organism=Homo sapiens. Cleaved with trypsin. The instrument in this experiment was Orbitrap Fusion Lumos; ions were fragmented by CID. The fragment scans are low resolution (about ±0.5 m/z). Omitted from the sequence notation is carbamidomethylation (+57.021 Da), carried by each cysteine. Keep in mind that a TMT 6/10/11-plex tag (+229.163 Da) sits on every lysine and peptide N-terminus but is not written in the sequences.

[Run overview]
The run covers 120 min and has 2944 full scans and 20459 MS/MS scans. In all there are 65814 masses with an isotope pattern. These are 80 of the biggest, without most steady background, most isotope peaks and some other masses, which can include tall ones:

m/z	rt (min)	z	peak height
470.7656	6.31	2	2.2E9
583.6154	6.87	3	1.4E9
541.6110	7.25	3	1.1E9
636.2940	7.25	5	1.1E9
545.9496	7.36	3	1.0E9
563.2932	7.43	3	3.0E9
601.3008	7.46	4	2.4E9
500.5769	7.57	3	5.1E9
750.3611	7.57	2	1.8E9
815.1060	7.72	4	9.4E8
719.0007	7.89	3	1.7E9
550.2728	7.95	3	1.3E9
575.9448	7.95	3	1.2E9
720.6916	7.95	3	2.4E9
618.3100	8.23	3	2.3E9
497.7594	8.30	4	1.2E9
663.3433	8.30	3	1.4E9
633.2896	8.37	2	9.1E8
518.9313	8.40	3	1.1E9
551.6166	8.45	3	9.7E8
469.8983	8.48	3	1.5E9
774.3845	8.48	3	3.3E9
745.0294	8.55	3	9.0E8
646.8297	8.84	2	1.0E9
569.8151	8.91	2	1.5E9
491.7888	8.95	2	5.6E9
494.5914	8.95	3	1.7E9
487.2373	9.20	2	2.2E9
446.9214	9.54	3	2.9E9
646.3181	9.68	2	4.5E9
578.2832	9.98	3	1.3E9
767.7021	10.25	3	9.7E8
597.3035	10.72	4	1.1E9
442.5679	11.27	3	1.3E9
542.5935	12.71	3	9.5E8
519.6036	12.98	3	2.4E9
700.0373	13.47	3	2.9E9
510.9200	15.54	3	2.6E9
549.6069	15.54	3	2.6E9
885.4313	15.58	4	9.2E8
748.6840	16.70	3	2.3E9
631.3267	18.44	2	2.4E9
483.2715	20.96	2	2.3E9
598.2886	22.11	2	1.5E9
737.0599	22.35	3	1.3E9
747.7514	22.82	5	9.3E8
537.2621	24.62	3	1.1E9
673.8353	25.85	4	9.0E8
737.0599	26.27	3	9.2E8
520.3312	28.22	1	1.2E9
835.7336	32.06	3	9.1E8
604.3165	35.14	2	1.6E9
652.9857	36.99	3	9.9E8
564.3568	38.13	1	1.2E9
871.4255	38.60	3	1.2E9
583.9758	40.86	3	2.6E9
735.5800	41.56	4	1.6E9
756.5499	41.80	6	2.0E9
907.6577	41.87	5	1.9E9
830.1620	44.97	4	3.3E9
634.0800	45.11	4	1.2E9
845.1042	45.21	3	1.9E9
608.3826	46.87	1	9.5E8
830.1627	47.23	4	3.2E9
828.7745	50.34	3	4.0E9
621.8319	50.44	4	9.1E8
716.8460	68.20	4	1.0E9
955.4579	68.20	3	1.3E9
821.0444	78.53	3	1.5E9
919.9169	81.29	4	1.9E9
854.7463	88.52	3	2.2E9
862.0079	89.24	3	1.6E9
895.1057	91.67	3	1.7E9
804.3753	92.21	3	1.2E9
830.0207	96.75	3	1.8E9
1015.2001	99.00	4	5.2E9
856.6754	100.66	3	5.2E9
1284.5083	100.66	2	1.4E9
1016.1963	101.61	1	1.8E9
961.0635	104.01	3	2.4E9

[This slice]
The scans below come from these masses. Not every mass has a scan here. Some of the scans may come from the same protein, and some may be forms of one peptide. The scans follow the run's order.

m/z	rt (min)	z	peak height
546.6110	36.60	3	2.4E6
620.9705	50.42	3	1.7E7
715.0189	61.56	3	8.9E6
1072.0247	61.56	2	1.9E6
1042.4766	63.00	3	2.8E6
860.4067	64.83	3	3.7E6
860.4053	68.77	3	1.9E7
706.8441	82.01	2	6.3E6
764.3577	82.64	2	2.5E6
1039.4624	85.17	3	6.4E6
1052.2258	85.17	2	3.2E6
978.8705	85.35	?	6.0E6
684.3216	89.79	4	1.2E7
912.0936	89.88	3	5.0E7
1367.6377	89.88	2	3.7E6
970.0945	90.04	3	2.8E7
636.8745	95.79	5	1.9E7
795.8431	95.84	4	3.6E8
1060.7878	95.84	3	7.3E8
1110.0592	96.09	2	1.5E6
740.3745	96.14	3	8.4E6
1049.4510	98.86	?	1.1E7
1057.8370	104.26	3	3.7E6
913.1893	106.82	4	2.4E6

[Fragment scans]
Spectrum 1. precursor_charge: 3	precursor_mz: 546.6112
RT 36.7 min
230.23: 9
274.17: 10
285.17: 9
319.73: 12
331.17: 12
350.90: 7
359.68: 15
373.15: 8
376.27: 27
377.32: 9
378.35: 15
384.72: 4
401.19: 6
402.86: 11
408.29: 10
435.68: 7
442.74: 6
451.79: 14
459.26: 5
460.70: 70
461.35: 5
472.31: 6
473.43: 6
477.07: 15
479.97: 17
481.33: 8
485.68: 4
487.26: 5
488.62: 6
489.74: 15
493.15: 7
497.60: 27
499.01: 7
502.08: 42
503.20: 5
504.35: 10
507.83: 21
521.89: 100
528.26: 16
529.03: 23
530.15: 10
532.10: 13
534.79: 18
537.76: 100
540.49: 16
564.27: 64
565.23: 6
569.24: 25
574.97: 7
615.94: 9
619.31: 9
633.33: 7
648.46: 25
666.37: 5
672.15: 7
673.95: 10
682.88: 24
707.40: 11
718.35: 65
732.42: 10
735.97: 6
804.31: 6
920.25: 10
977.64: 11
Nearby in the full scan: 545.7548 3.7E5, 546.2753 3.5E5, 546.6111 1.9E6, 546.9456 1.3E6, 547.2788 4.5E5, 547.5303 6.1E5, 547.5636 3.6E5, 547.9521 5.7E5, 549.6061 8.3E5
Fragment annotation:
y2: 274.17
y5(2+): 285.17
y6-98(2+): 319.73
y6-18(2+) or b5(2+): 359.68
y3: 373.15
b2: 401.19
b6(2+): 408.29
b7-18(2+): 442.74
b7(2+) or y8-18(2+): 451.79
y8(2+): 460.70
y4: 472.31
b9-98(2+): 534.79
y10(2+): 537.76
b3: 564.27
b3 13C: 565.23
y5: 569.24
b9-18(2+): 574.97
y11(2+): 619.31
b11-18(2+): 673.95
b11(2+): 682.88
b5: 718.35
b12(2+): 732.42
y8: 920.25
y9: 977.64
Sequence: GNYPGPSS(+79.97)PVVVR, probability 0.95
From: Unconventional myosin-IXa (MYO9A, B2RTY4)

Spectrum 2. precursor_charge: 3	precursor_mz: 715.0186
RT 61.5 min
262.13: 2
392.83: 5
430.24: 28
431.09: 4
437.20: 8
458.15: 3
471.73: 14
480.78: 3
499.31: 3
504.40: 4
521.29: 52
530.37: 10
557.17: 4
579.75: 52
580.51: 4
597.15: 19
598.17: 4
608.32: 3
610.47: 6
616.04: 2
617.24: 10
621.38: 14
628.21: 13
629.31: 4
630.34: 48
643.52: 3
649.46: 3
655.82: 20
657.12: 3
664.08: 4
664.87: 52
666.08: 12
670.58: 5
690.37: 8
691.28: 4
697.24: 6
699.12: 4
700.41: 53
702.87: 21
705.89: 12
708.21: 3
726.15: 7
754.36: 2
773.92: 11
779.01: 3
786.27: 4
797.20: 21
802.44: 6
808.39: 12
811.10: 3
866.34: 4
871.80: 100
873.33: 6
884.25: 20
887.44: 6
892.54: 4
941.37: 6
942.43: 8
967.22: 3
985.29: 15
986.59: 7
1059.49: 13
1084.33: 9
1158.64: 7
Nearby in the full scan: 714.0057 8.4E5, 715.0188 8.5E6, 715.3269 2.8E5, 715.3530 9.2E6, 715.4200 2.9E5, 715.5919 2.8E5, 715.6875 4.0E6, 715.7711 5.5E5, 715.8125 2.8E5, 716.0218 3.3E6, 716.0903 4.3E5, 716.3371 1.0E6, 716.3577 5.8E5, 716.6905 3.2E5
Fragment annotation:
y2: 262.13
y4: 430.24
y4 13C: 431.09
y5-98: 499.31
b9-18(2+): 521.29
b9(2+): 530.37
b10(2+): 579.75
y5: 597.15
b11-18(2+): 621.38
y6-98: 628.21
y6-98 13C: 629.31
b11(2+): 630.34
b12-18(2+): 664.87
b13-18(2+): 700.41
y6-18: 708.21
y6: 726.15
b14(2+): 773.92
y8-98: 786.27
y7: 797.20
b6: 802.44
b15-98(2+): 808.39
y8-18: 866.34
b7: 873.33
y8: 884.25
b17-98(2+): 892.54
b17(2+): 941.37
b8-18: 942.43
y9: 985.29
b9: 1059.49
y10: 1084.33
b10: 1158.64
Sequence: STPTSVASVVTSAES(+79.97)PASR, probability 0.99
From: Transcriptional repressor p66-alpha (GATAD2A, Q86YP4)

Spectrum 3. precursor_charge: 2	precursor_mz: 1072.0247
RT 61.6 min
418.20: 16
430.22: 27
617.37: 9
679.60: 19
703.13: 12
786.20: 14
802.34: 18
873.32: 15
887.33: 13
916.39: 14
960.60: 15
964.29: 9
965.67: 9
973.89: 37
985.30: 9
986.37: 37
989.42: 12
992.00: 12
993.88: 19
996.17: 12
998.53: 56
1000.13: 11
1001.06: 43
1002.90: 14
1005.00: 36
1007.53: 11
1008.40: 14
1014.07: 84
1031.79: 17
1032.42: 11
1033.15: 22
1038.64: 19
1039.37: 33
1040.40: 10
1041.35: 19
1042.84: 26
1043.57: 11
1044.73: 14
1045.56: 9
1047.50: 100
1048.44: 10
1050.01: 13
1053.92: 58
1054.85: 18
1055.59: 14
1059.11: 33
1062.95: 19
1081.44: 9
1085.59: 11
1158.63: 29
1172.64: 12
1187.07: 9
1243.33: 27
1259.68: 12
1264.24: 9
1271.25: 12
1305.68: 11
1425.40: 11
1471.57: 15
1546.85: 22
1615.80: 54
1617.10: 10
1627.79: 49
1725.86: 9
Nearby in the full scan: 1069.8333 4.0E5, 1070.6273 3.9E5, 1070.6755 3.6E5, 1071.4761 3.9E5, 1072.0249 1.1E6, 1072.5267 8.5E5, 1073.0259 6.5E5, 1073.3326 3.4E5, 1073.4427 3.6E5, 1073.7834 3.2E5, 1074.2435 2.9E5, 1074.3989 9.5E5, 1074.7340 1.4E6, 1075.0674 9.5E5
Same neutral mass as scan 2, at another charge and at about the same time. Shared peaks include that scan's b6, b7, b10, y4 and y9.
Fragment annotation:
b2: 418.20
y4: 430.22
b5: 703.13
y8-98: 786.20
b6: 802.34
b7: 873.32
y9-98: 887.33
b8: 960.60
y9: 985.30
y10-98: 986.37
precursor-18(2+): 1062.95
y11-98: 1085.59
b10: 1158.63
y12-98: 1172.64
b11: 1259.68
b14: 1546.85
b15-98: 1615.80
y17-98: 1627.79
y17: 1725.86
Sequence: STPTSVASVVTSAES(+79.97)PASR, probability 0.98
From: Transcriptional repressor p66-alpha (GATAD2A, Q86YP4)

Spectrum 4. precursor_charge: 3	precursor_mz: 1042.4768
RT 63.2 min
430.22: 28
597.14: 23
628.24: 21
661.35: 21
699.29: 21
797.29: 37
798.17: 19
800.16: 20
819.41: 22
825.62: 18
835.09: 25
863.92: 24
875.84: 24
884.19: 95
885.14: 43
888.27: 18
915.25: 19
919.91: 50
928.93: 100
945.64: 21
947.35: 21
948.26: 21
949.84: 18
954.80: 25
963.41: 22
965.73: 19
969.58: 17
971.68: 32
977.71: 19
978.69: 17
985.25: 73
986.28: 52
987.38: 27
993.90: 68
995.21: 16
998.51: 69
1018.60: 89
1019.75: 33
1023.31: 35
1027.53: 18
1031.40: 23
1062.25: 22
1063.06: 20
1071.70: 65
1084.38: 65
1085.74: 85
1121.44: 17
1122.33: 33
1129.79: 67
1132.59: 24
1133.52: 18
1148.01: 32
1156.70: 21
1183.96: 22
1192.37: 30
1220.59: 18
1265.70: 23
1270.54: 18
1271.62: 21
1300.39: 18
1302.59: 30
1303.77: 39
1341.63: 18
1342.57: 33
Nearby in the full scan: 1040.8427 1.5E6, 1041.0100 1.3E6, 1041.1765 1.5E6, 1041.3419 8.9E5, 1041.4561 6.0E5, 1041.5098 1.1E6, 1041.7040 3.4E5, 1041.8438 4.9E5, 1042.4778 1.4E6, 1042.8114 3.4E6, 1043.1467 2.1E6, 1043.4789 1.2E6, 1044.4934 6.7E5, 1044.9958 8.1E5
Fragment annotation:
y4: 430.22
y5: 597.14
y6-98: 628.24
b5: 661.35
y7-98: 699.29
y7: 797.29
y7 13C: 798.17
b14(2+): 800.16
b7: 819.41
y8: 884.19
y8 13C: 885.14
b17(2+): 928.93
b8: 947.35
b18(2+): 971.68
y9: 985.25
y9 13C: 986.28
b9: 1018.60
b9 13C: 1019.75
y10: 1084.38
b21(2+): 1121.44
b10: 1132.59
b10 13C: 1133.52
y24-98(2+): 1183.96
y12: 1270.54
b12-98: 1302.59
y13: 1341.63
Sequence: GTTATSAQANST(+79.97)PTSVASVVTSAES(+79.97)PASR, probability 0.35 / GTTATSAQANSTPTS(+79.97)VASVVTSAES(+79.97)PASR, probability 0.20 / GTTATSAQANS(+79.97)TPTSVASVVTSAES(+79.97)PASR, probability 0.20 / GTTATSAQANSTPT(+79.97)SVASVVTSAES(+79.97)PASR, probability 0.15
The doubt is over which residue is modified.
From: Transcriptional repressor p66-alpha (GATAD2A, Q86YP4)

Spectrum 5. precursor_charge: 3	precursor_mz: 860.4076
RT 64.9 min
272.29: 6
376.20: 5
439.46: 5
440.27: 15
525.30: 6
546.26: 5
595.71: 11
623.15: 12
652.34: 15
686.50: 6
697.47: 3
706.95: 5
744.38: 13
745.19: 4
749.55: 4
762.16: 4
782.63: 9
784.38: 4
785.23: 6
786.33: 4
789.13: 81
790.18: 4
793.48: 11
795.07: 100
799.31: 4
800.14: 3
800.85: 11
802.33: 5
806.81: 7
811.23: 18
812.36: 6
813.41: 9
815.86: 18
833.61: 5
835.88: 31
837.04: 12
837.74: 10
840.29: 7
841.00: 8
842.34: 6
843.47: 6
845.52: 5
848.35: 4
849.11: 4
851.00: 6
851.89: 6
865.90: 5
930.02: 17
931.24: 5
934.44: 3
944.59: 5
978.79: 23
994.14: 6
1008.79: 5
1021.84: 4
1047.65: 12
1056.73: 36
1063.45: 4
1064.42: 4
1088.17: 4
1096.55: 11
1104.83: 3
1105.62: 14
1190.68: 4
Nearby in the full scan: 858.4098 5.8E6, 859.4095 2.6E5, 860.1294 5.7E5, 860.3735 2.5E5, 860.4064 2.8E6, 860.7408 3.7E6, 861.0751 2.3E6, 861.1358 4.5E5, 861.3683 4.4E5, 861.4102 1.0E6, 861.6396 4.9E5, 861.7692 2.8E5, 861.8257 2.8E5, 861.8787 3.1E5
Fragment annotation:
y2: 272.29
b6(2+): 440.27
y5-98: 525.30
b9(2+): 595.71
y5: 623.15
b10(2+): 652.34
b12-98(2+): 744.38
b12(2+): 793.48
b14-98(2+): 865.90
b15-98(2+): 930.02
b18-98(2+): 1105.62
b9: 1190.68
Sequence: RPPSPDVIVLS(+79.97)DNEQPSS(+79.97)PR, probability 0.95
From: Transcriptional repressor p66-alpha (GATAD2A, Q86YP4)

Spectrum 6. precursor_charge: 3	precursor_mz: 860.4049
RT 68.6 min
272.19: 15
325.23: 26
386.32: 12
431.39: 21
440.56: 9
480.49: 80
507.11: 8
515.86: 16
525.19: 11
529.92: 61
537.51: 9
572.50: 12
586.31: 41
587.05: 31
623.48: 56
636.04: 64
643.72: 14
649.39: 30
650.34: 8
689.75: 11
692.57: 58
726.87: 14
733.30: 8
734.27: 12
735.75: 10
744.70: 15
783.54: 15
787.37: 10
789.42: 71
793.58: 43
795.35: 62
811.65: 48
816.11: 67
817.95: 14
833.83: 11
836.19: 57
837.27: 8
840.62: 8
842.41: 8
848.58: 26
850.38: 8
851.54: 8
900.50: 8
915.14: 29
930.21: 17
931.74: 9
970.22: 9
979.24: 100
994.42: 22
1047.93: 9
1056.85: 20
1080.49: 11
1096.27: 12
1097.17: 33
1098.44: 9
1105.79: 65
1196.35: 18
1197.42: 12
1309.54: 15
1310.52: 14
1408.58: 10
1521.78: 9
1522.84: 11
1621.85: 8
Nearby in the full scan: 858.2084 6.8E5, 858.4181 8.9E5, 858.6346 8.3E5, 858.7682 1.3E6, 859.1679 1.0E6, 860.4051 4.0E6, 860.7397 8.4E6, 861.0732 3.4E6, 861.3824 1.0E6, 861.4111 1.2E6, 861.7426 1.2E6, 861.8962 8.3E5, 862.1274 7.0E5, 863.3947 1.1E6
Same precursor as scan 5, but 4 min later. A modification may sit on another residue here, which would move the fragments between the two sites. Shared peaks include that scan's b12(2+), y2 and y5.
Fragment annotation:
y2: 272.19
b4-98(2+): 325.23
b1: 386.32
b6-98(2+): 431.39
b6(2+): 480.49
y5-98: 525.19
b7(2+): 529.92
b8-98(2+): 537.51
b8(2+): 586.31
b9-98(2+): 587.05
y5: 623.48
b9(2+): 636.04
b10-98(2+): 643.72
b4-98: 649.39
b4-98 13C: 650.34
b10(2+): 692.57
b11-18(2+): 726.87
y6-18: 733.30
y6-17: 734.27
b11(2+): 735.75
b12-98(2+): 744.70
b12(2+): 793.58
b13-17(2+): 842.41
b13(2+): 850.38
b14(2+): 915.14
b15-98(2+): 930.21
b15-18(2+): 970.22
b15(2+): 979.24
y8: 994.42
y19(2+): 1097.17
y10-98: 1098.44
b18-98(2+): 1105.79
y10: 1196.35
y10 13C: 1197.42
y11: 1309.54
y11 13C: 1310.52
y12: 1408.58
y13: 1521.78
y14-98: 1522.84
Sequence: RPPS(+79.97)PDVIVLSDNEQPSS(+79.97)PR, probability 0.95
From: Transcriptional repressor p66-alpha (GATAD2A, Q86YP4)

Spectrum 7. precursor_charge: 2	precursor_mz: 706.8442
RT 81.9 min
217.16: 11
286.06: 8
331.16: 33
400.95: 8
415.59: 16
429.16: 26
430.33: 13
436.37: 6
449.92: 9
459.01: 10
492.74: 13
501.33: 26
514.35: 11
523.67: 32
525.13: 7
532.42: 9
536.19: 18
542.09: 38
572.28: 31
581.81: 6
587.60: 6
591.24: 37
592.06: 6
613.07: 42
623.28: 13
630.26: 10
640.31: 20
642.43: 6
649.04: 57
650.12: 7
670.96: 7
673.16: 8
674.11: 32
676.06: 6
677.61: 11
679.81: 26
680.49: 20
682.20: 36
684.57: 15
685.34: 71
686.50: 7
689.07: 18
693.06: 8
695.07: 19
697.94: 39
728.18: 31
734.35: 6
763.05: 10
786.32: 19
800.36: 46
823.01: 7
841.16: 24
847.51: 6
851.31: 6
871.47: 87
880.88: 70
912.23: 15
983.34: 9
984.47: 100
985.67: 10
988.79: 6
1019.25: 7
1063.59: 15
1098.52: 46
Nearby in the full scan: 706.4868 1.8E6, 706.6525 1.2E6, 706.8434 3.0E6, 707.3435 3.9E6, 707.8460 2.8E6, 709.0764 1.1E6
Fragment annotation:
y3: 429.16
b3: 501.33
y4-17: 525.13
y4: 542.09
b4: 572.28
y5: 613.07
y6-98: 630.26
b5: 685.34
b5 13C: 686.50
precursor-18(2+): 697.94
y6: 728.18
b6: 800.36
y7: 841.16
b7: 871.47
y8: 912.23
y9: 983.34
b8: 984.47
b9: 1098.52
Sequence: SLAALDALNT(+79.97)D, probability 0.99
From: Microfibrillar-associated protein 1 (MFAP1, P55081)

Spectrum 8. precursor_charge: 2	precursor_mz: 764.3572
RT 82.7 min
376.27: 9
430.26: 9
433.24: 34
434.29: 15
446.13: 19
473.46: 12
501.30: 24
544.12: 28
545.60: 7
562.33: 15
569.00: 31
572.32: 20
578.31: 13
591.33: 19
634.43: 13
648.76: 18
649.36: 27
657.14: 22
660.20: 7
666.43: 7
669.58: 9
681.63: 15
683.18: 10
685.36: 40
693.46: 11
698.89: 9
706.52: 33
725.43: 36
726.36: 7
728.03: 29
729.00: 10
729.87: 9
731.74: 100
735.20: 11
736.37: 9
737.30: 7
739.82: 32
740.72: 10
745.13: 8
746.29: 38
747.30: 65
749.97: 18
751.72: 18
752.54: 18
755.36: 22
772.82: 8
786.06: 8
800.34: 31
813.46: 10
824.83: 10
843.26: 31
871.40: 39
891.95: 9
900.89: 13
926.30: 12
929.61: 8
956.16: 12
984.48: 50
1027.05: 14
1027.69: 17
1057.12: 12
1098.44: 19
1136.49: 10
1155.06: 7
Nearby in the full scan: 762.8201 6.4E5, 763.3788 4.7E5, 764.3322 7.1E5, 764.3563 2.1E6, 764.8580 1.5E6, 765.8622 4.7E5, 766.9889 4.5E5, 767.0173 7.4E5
Relative to scan 7, this peptide measures about 115.03 Da heavier. The peaks in common include that scan's b3, b4, b5, b6, b7 and b8. Moved by the same mass: scan 7's y3 to 544.12 (y4 here), y4 to 657.14 (y5 here), y5 to 728.03 (y6 here), y6 to 843.26 (y7 here), y7 to 956.16 (y8 here).
Fragment annotation:
b2: 430.26
y4-98: 446.13
b3: 501.30
y4: 544.12
b4: 572.32
y5: 657.14
b5: 685.36
y6: 728.03
y6 13C: 729.00
precursor-18(2+): 755.36
b6: 800.34
y7: 843.26
b7: 871.40
y8: 956.16
b8: 984.48
y10: 1098.44
Sequence: SLAALDALNT(+79.97)DD, probability 0.99
From: Microfibrillar-associated protein 1 (MFAP1, P55081)

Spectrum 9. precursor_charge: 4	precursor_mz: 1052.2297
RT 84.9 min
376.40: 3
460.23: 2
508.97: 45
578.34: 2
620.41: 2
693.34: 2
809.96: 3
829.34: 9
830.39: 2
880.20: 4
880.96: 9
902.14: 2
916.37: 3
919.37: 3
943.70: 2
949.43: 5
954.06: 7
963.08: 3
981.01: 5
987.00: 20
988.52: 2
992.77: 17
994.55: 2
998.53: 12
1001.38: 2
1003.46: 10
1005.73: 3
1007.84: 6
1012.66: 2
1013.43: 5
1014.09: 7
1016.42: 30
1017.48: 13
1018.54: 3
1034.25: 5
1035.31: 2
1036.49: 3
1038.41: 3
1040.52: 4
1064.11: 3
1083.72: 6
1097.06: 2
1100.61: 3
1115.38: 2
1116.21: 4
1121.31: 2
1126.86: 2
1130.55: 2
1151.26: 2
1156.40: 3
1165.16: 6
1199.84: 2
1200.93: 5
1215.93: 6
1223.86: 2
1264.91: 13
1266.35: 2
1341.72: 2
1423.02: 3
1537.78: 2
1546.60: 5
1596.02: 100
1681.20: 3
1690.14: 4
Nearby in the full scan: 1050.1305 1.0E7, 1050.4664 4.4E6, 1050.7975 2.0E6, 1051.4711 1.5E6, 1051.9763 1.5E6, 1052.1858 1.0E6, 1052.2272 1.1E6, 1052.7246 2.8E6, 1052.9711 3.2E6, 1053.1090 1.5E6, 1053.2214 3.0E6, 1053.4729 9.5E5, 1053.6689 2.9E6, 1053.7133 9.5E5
Fragment annotation:
y1: 376.40
y6(2+): 460.23
y7(2+): 508.97
y3: 578.34
y4: 693.34
y6: 919.37
b13-98(2+): 943.70
b14-98(2+): 987.00
b13(2+): 992.77
b7-98 or y7-18: 998.53
y16(2+): 1003.46
y7: 1016.42
y7 13C: 1017.48
b15(2+): 1100.61
b17-98(2+): 1151.26
b18-98(2+): 1215.93
b18(2+): 1264.91
Sequence: AVS(+79.97)DWIDEQEKGSSEQAESDNMDVPPEDDSK isolated at M+1, probability 0.50 / AVSDWIDEQEKGS(+79.97)SEQAESDNMDVPPEDDSK isolated at M+1, probability 0.30 / AVSDWIDEQEKGSS(+79.97)EQAESDNMDVPPEDDSK isolated at M+1, probability 0.10 / AVSDWIDEQ(+0.98)EKGS(+79.97)SEQAESDNMDVPPEDDSK, probability 0.05
From: Interleukin enhancer-binding factor 3 (ILF3, Q12906)

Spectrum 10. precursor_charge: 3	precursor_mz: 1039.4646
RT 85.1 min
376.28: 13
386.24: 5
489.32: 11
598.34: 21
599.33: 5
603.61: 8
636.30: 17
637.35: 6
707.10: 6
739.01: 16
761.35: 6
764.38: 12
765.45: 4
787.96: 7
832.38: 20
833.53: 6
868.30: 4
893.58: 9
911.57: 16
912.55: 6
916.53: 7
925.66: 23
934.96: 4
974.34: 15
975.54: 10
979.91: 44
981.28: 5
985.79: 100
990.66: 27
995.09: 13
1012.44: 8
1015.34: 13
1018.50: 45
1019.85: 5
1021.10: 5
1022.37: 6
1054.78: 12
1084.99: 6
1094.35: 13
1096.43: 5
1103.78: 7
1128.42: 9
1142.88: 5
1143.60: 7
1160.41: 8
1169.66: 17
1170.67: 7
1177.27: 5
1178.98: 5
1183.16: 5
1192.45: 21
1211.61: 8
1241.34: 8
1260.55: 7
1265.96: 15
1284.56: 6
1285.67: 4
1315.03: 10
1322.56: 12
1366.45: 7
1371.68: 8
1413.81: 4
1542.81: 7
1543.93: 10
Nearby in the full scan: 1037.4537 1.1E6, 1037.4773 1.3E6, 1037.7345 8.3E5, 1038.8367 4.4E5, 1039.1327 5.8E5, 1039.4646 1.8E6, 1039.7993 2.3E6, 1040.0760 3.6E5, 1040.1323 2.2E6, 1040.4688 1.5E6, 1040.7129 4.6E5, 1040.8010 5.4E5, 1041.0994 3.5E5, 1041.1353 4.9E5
Fragment annotation:
y1: 376.28
b1: 386.24
y2: 489.32
b3: 598.34
b3 13C: 599.33
y3: 636.30
y3 13C: 637.35
b11-98(2+): 739.01
b4: 761.35
y4: 764.38
y4 13C: 765.45
b11(2+): 787.96
b5: 832.38
b5 13C: 833.53
y5-18: 893.58
y5: 911.57
b14-98(2+): 925.66
b14(2+): 974.34
y14(2+): 1021.10
b16-98(2+): 1054.78
y15(2+) or b16-18(2+): 1094.35
b17-98(2+): 1128.42
y16(2+): 1142.88
y7: 1169.66
y7 13C: 1170.67
y17(2+): 1178.98
b18-98(2+): 1192.45
b19-98(2+): 1265.96
y8: 1284.56
y8 13C: 1285.67
b20-98(2+): 1322.56
y9: 1413.81
y10: 1542.81
Sequence: RPDYAPM(+15.99)ES(+79.97)SDEEDEEFQFIK, probability 0.70 / RPDYAPM(+15.99)ESS(+79.97)DEEDEEFQFIK, probability 0.30
The doubt is over which residue is modified.
From: Microfibrillar-associated protein 1 (MFAP1, P55081)

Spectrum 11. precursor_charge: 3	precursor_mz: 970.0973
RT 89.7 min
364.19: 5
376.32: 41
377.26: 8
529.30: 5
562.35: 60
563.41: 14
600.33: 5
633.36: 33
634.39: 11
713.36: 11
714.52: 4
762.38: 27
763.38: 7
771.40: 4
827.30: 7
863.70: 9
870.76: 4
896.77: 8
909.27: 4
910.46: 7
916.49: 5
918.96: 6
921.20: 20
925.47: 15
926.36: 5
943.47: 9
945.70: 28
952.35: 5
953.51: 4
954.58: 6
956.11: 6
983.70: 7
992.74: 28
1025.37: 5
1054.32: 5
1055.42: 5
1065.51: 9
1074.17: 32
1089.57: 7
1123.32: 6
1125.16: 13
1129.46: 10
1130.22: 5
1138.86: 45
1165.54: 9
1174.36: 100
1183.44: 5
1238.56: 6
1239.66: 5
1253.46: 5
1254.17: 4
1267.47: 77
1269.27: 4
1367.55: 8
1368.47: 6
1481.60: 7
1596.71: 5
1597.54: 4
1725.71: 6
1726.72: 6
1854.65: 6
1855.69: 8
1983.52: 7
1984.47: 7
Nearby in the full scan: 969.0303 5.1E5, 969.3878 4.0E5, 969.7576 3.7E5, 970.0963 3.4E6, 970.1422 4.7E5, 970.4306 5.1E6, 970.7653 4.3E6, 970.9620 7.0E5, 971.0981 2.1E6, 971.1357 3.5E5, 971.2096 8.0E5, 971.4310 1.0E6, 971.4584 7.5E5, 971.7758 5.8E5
Fragment annotation:
y1: 376.32
y1 13C: 377.26
b3: 529.30
y2: 562.35
y2 13C: 563.41
b4: 600.33
y3: 633.36
y3 13C: 634.39
b5: 713.36
b5 13C: 714.52
y4: 762.38
y4 13C: 763.38
y10(2+): 771.40
b13(2+): 863.70
b7-98: 910.46
b14-18(2+): 918.96
y5: 925.47
y5 13C: 926.36
b15-98(2+): 943.47
b15(2+) or y14-98(2+): 992.74
b16(2+): 1074.17
b18-98(2+): 1125.16
b17-18(2+): 1129.46
b17(2+): 1138.86
y7-18: 1165.54
b18(2+): 1174.36
y7: 1183.44
b9: 1238.56
b9 13C: 1239.66
b19(2+): 1267.47
b10: 1367.55
b10 13C: 1368.47
b11: 1481.60
b12: 1596.71
b12 13C: 1597.54
b13: 1725.71
b13 13C: 1726.72
b14: 1854.65
b14 13C: 1855.69
Sequence: ALDALNT(+79.97)DDENDEEEYEAWK, probability 0.99
From: Microfibrillar-associated protein 1 (MFAP1, P55081)

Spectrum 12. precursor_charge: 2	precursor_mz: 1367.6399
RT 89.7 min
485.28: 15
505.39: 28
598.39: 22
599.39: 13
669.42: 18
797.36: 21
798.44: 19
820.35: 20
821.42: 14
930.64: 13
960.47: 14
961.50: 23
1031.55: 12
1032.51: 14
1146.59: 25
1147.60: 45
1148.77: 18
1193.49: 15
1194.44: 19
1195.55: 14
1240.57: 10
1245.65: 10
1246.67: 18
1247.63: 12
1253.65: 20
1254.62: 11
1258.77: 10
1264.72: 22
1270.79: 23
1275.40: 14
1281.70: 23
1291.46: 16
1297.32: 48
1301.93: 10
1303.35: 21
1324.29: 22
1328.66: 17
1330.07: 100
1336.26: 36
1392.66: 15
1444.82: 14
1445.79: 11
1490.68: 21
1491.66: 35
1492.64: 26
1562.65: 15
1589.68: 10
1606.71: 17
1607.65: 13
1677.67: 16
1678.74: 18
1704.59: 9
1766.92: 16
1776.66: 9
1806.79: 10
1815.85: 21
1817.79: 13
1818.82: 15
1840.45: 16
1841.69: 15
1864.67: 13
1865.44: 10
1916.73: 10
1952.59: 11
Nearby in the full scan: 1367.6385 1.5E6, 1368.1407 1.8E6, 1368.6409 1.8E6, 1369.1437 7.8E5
Fragment annotation:
b3: 485.28
y2: 505.39
b4: 598.39
b5: 669.42
b6: 797.36
y5: 820.35
b7: 960.47
b8: 1031.55
b9: 1146.59
y8: 1193.49
b10: 1245.65
y9-17: 1291.46
b11-98: 1328.66
y11-98: 1490.68
Sequence: AALLAQYADVT(+79.97)DEEDEADEK, probability 0.99
From: Coiled-coil domain-containing protein 43 (CCDC43, Q96MW1)

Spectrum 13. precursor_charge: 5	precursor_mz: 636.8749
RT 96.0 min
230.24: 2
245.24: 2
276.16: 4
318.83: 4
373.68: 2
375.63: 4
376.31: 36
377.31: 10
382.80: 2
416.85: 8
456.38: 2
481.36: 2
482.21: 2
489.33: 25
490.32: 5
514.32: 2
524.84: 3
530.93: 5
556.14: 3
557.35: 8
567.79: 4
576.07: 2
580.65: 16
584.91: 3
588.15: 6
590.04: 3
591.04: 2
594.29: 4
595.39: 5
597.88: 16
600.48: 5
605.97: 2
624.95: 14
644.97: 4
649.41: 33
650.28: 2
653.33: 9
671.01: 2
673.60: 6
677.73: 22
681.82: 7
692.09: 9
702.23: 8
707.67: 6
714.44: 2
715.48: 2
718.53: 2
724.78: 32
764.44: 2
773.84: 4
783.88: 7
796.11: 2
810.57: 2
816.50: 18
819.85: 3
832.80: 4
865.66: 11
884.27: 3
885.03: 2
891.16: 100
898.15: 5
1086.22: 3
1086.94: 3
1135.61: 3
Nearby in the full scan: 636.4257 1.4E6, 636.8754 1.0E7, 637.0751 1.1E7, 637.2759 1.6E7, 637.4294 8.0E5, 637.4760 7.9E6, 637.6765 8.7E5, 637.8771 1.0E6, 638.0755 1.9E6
Fragment annotation:
y3(2+): 318.83
y1: 376.31
y1 13C: 377.31
y4(2+): 382.80
b5(2+): 416.85
y2: 489.33
y2 13C: 490.32
b7(2+): 530.93
b8(2+): 595.39
y4: 764.44
b11(2+): 819.85
b12(2+): 884.27
b16(2+): 1135.61
Sequence: RPDYAPMES(+79.97)S(+79.97)DEEDEEFQFIK, probability 0.98
From: Microfibrillar-associated protein 1 (MFAP1, P55081)

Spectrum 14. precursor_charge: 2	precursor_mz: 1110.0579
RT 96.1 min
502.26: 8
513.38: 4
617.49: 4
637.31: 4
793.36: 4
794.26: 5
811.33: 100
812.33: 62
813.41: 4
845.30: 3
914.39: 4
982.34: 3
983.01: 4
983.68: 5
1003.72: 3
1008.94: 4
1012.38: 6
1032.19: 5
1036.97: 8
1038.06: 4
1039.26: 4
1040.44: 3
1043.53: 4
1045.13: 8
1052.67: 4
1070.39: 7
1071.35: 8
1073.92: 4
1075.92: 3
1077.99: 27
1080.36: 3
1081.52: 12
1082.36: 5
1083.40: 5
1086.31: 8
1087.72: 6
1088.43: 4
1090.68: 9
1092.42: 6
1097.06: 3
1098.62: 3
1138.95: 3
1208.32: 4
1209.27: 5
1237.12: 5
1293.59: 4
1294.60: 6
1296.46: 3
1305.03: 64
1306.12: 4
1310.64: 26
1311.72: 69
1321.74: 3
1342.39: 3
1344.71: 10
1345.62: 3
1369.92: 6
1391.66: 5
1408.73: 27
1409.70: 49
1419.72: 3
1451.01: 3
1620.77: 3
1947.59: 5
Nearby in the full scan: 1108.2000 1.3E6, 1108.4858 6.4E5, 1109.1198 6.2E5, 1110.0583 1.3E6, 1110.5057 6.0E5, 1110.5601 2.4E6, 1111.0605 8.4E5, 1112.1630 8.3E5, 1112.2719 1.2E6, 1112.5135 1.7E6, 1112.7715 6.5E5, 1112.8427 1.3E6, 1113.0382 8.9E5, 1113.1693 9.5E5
Fragment annotation:
y4: 502.26
b3: 513.38
y5: 617.49
y7-18: 793.36
y7: 811.33
y7 13C: 812.33
a8: 1052.67
b8: 1080.36
b9-98: 1081.52
b9-98 13C: 1082.36
b10: 1293.59
b11-98: 1310.64
y12-98: 1321.74
b11-17: 1391.66
b11: 1408.73
y12: 1419.72
Sequence: VLAGETLS(+79.97)VNDPPDVLDR, probability 0.90 / VLAGET(+79.97)LSVNDPPDVLDR, probability 0.05
The doubt is over which residue is modified.
From: Interleukin enhancer-binding factor 3 (ILF3, Q12906)

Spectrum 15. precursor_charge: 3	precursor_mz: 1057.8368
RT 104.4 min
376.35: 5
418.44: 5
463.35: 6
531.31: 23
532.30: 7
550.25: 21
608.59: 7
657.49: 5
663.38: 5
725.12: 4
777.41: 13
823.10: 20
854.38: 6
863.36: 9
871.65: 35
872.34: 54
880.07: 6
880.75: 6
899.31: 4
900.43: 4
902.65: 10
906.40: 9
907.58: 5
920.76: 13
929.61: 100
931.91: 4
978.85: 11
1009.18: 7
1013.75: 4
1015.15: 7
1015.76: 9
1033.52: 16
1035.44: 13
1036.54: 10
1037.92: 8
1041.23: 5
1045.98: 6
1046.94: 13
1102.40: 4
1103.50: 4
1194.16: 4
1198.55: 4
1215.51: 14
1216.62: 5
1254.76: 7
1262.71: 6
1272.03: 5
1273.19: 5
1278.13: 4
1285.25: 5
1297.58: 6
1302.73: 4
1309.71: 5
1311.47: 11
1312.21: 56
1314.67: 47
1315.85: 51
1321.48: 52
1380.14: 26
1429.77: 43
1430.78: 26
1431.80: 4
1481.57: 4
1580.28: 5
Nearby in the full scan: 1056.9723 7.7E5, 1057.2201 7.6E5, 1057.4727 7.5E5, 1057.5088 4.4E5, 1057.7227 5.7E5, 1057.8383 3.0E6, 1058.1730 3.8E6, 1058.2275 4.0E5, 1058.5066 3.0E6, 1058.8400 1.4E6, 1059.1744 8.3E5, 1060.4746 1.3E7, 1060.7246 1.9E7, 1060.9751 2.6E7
Fragment annotation:
y1: 376.35
y2: 463.35
b3: 531.31
y3: 550.25
y4: 663.38
y5: 777.41
y13-98(2+) or y12(2+): 823.10
b6-18: 854.38
y13-17(2+) or y13-18(2+): 863.36
y13(2+): 871.65
y6: 906.40
y6 13C: 907.58
y14-17(2+) or y14-18(2+): 920.76
y14(2+): 929.61
y15(2+): 978.85
y7: 1035.44
y7 13C: 1036.54
b8: 1102.40
b21-98(2+): 1262.71
y21-98(2+): 1272.03
b21(2+): 1311.47
b10: 1314.67
y21(2+): 1321.48
b11: 1429.77
b11 13C: 1430.78
Sequence: STLPPFDDIVDPNDS(+79.97)DVEENISSK, probability 0.99
From: Protein AF-9 (MLLT3, P42568)

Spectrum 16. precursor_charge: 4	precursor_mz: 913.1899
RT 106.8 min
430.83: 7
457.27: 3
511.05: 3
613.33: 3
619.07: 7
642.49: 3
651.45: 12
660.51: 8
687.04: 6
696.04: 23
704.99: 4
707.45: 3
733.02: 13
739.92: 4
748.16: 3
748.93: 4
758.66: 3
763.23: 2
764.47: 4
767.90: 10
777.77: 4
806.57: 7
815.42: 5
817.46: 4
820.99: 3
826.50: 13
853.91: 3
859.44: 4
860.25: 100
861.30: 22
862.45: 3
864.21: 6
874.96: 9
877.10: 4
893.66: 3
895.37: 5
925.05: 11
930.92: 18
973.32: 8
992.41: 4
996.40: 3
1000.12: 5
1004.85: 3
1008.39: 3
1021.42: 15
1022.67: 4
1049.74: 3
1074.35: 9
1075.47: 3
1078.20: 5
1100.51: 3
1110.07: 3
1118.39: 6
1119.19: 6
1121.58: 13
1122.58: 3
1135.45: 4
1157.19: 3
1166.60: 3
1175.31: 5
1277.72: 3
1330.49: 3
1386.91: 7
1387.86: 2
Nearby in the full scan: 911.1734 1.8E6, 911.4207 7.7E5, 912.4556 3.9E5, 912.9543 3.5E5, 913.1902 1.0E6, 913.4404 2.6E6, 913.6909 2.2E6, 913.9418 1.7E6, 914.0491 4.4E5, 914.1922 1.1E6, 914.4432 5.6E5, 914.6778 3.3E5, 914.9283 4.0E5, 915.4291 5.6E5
Fragment annotation:
b2: 457.27
b4-98: 613.33
y11(2+): 651.45
y6: 763.23
b14(2+): 826.50
y7: 860.25
y7 13C: 861.30
y8: 973.32
y17(2+): 1000.12
b7: 1021.42
y9: 1074.35
y9 13C: 1075.47
y19(2+): 1078.20
y20(2+): 1121.58
b8: 1135.45
y21(2+): 1157.19
Sequence: INSS(+79.97)PNVNTTASGVEDLNIIQVTIPDDDNER, probability 0.75 / INS(+79.97)SPNVNTTASGVEDLNIIQVTIPDDDNER, probability 0.20
The doubt is over which residue is modified.
From: General transcription factor II-I (GTF2I, P78347)

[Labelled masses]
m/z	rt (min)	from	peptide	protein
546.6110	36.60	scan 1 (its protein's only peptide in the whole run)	GNYPGPSS(+79.97)PVVVR	MYO9A (rests on one peptide)
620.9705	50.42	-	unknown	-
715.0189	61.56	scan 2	STPTSVASVVTSAES(+79.97)PASR	GATAD2A
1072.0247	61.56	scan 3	STPTSVASVVTSAES(+79.97)PASR	GATAD2A
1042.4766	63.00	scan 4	GTTATSAQANST(+79.97)PTSVASVVTSAES(+79.97)PASR (site uncertain)	GATAD2A
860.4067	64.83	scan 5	RPPSPDVIVLS(+79.97)DNEQPSS(+79.97)PR	GATAD2A
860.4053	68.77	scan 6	RPPS(+79.97)PDVIVLSDNEQPSS(+79.97)PR	GATAD2A
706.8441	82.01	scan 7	SLAALDALNT(+79.97)D	MFAP1
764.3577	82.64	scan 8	SLAALDALNT(+79.97)DD	MFAP1
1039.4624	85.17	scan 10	RPDYAPM(+15.99)ES(+79.97)SDEEDEEFQFIK (site uncertain)	MFAP1
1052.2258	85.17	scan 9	AVS(+79.97)DWIDEQEKGSSEQAESDNMDVPPEDDSK isolated at M+1 (modification uncertain)	ILF3
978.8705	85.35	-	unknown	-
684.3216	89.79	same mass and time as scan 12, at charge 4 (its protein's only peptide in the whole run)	AALLAQYADVT(+79.97)DEEDEADEK	CCDC43 (rests on one peptide)
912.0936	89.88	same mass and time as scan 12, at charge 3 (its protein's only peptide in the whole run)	AALLAQYADVT(+79.97)DEEDEADEK	CCDC43 (rests on one peptide)
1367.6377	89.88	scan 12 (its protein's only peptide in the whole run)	AALLAQYADVT(+79.97)DEEDEADEK	CCDC43 (rests on one peptide)
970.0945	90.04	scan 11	ALDALNT(+79.97)DDENDEEEYEAWK	MFAP1
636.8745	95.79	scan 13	RPDYAPMES(+79.97)S(+79.97)DEEDEEFQFIK	MFAP1
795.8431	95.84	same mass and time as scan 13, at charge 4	RPDYAPMES(+79.97)S(+79.97)DEEDEEFQFIK	MFAP1
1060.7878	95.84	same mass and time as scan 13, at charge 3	RPDYAPMES(+79.97)S(+79.97)DEEDEEFQFIK	MFAP1
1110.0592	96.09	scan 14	VLAGETLS(+79.97)VNDPPDVLDR (site uncertain)	ILF3
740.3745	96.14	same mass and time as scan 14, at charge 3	VLAGETLS(+79.97)VNDPPDVLDR (site uncertain)	ILF3
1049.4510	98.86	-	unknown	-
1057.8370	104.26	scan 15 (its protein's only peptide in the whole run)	STLPPFDDIVDPNDS(+79.97)DVEENISSK	MLLT3 (rests on one peptide)
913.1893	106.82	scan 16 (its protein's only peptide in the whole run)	INSS(+79.97)PNVNTTASGVEDLNIIQVTIPDDDNER (site uncertain)	GTF2I (rests on one peptide)

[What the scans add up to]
- Scans 2, 3, 4, 5 and 6: 3 peptides of Transcriptional repressor p66-alpha (GATAD2A, Q86YP4). These scans cover residues 97-116 and 316-344 of its 633 residues.
- Scans 7, 8, 10, 11 and 13: 4 peptides of Microfibrillar-associated protein 1 (MFAP1, P55081). These scans cover residues 44-64 and 258-280 of its 439 residues.
- Scans 9 and 14: 2 peptides of Interleukin enhancer-binding factor 3 (ILF3, Q12906). These scans cover residues 44-74 and 183-200 of its 894 residues.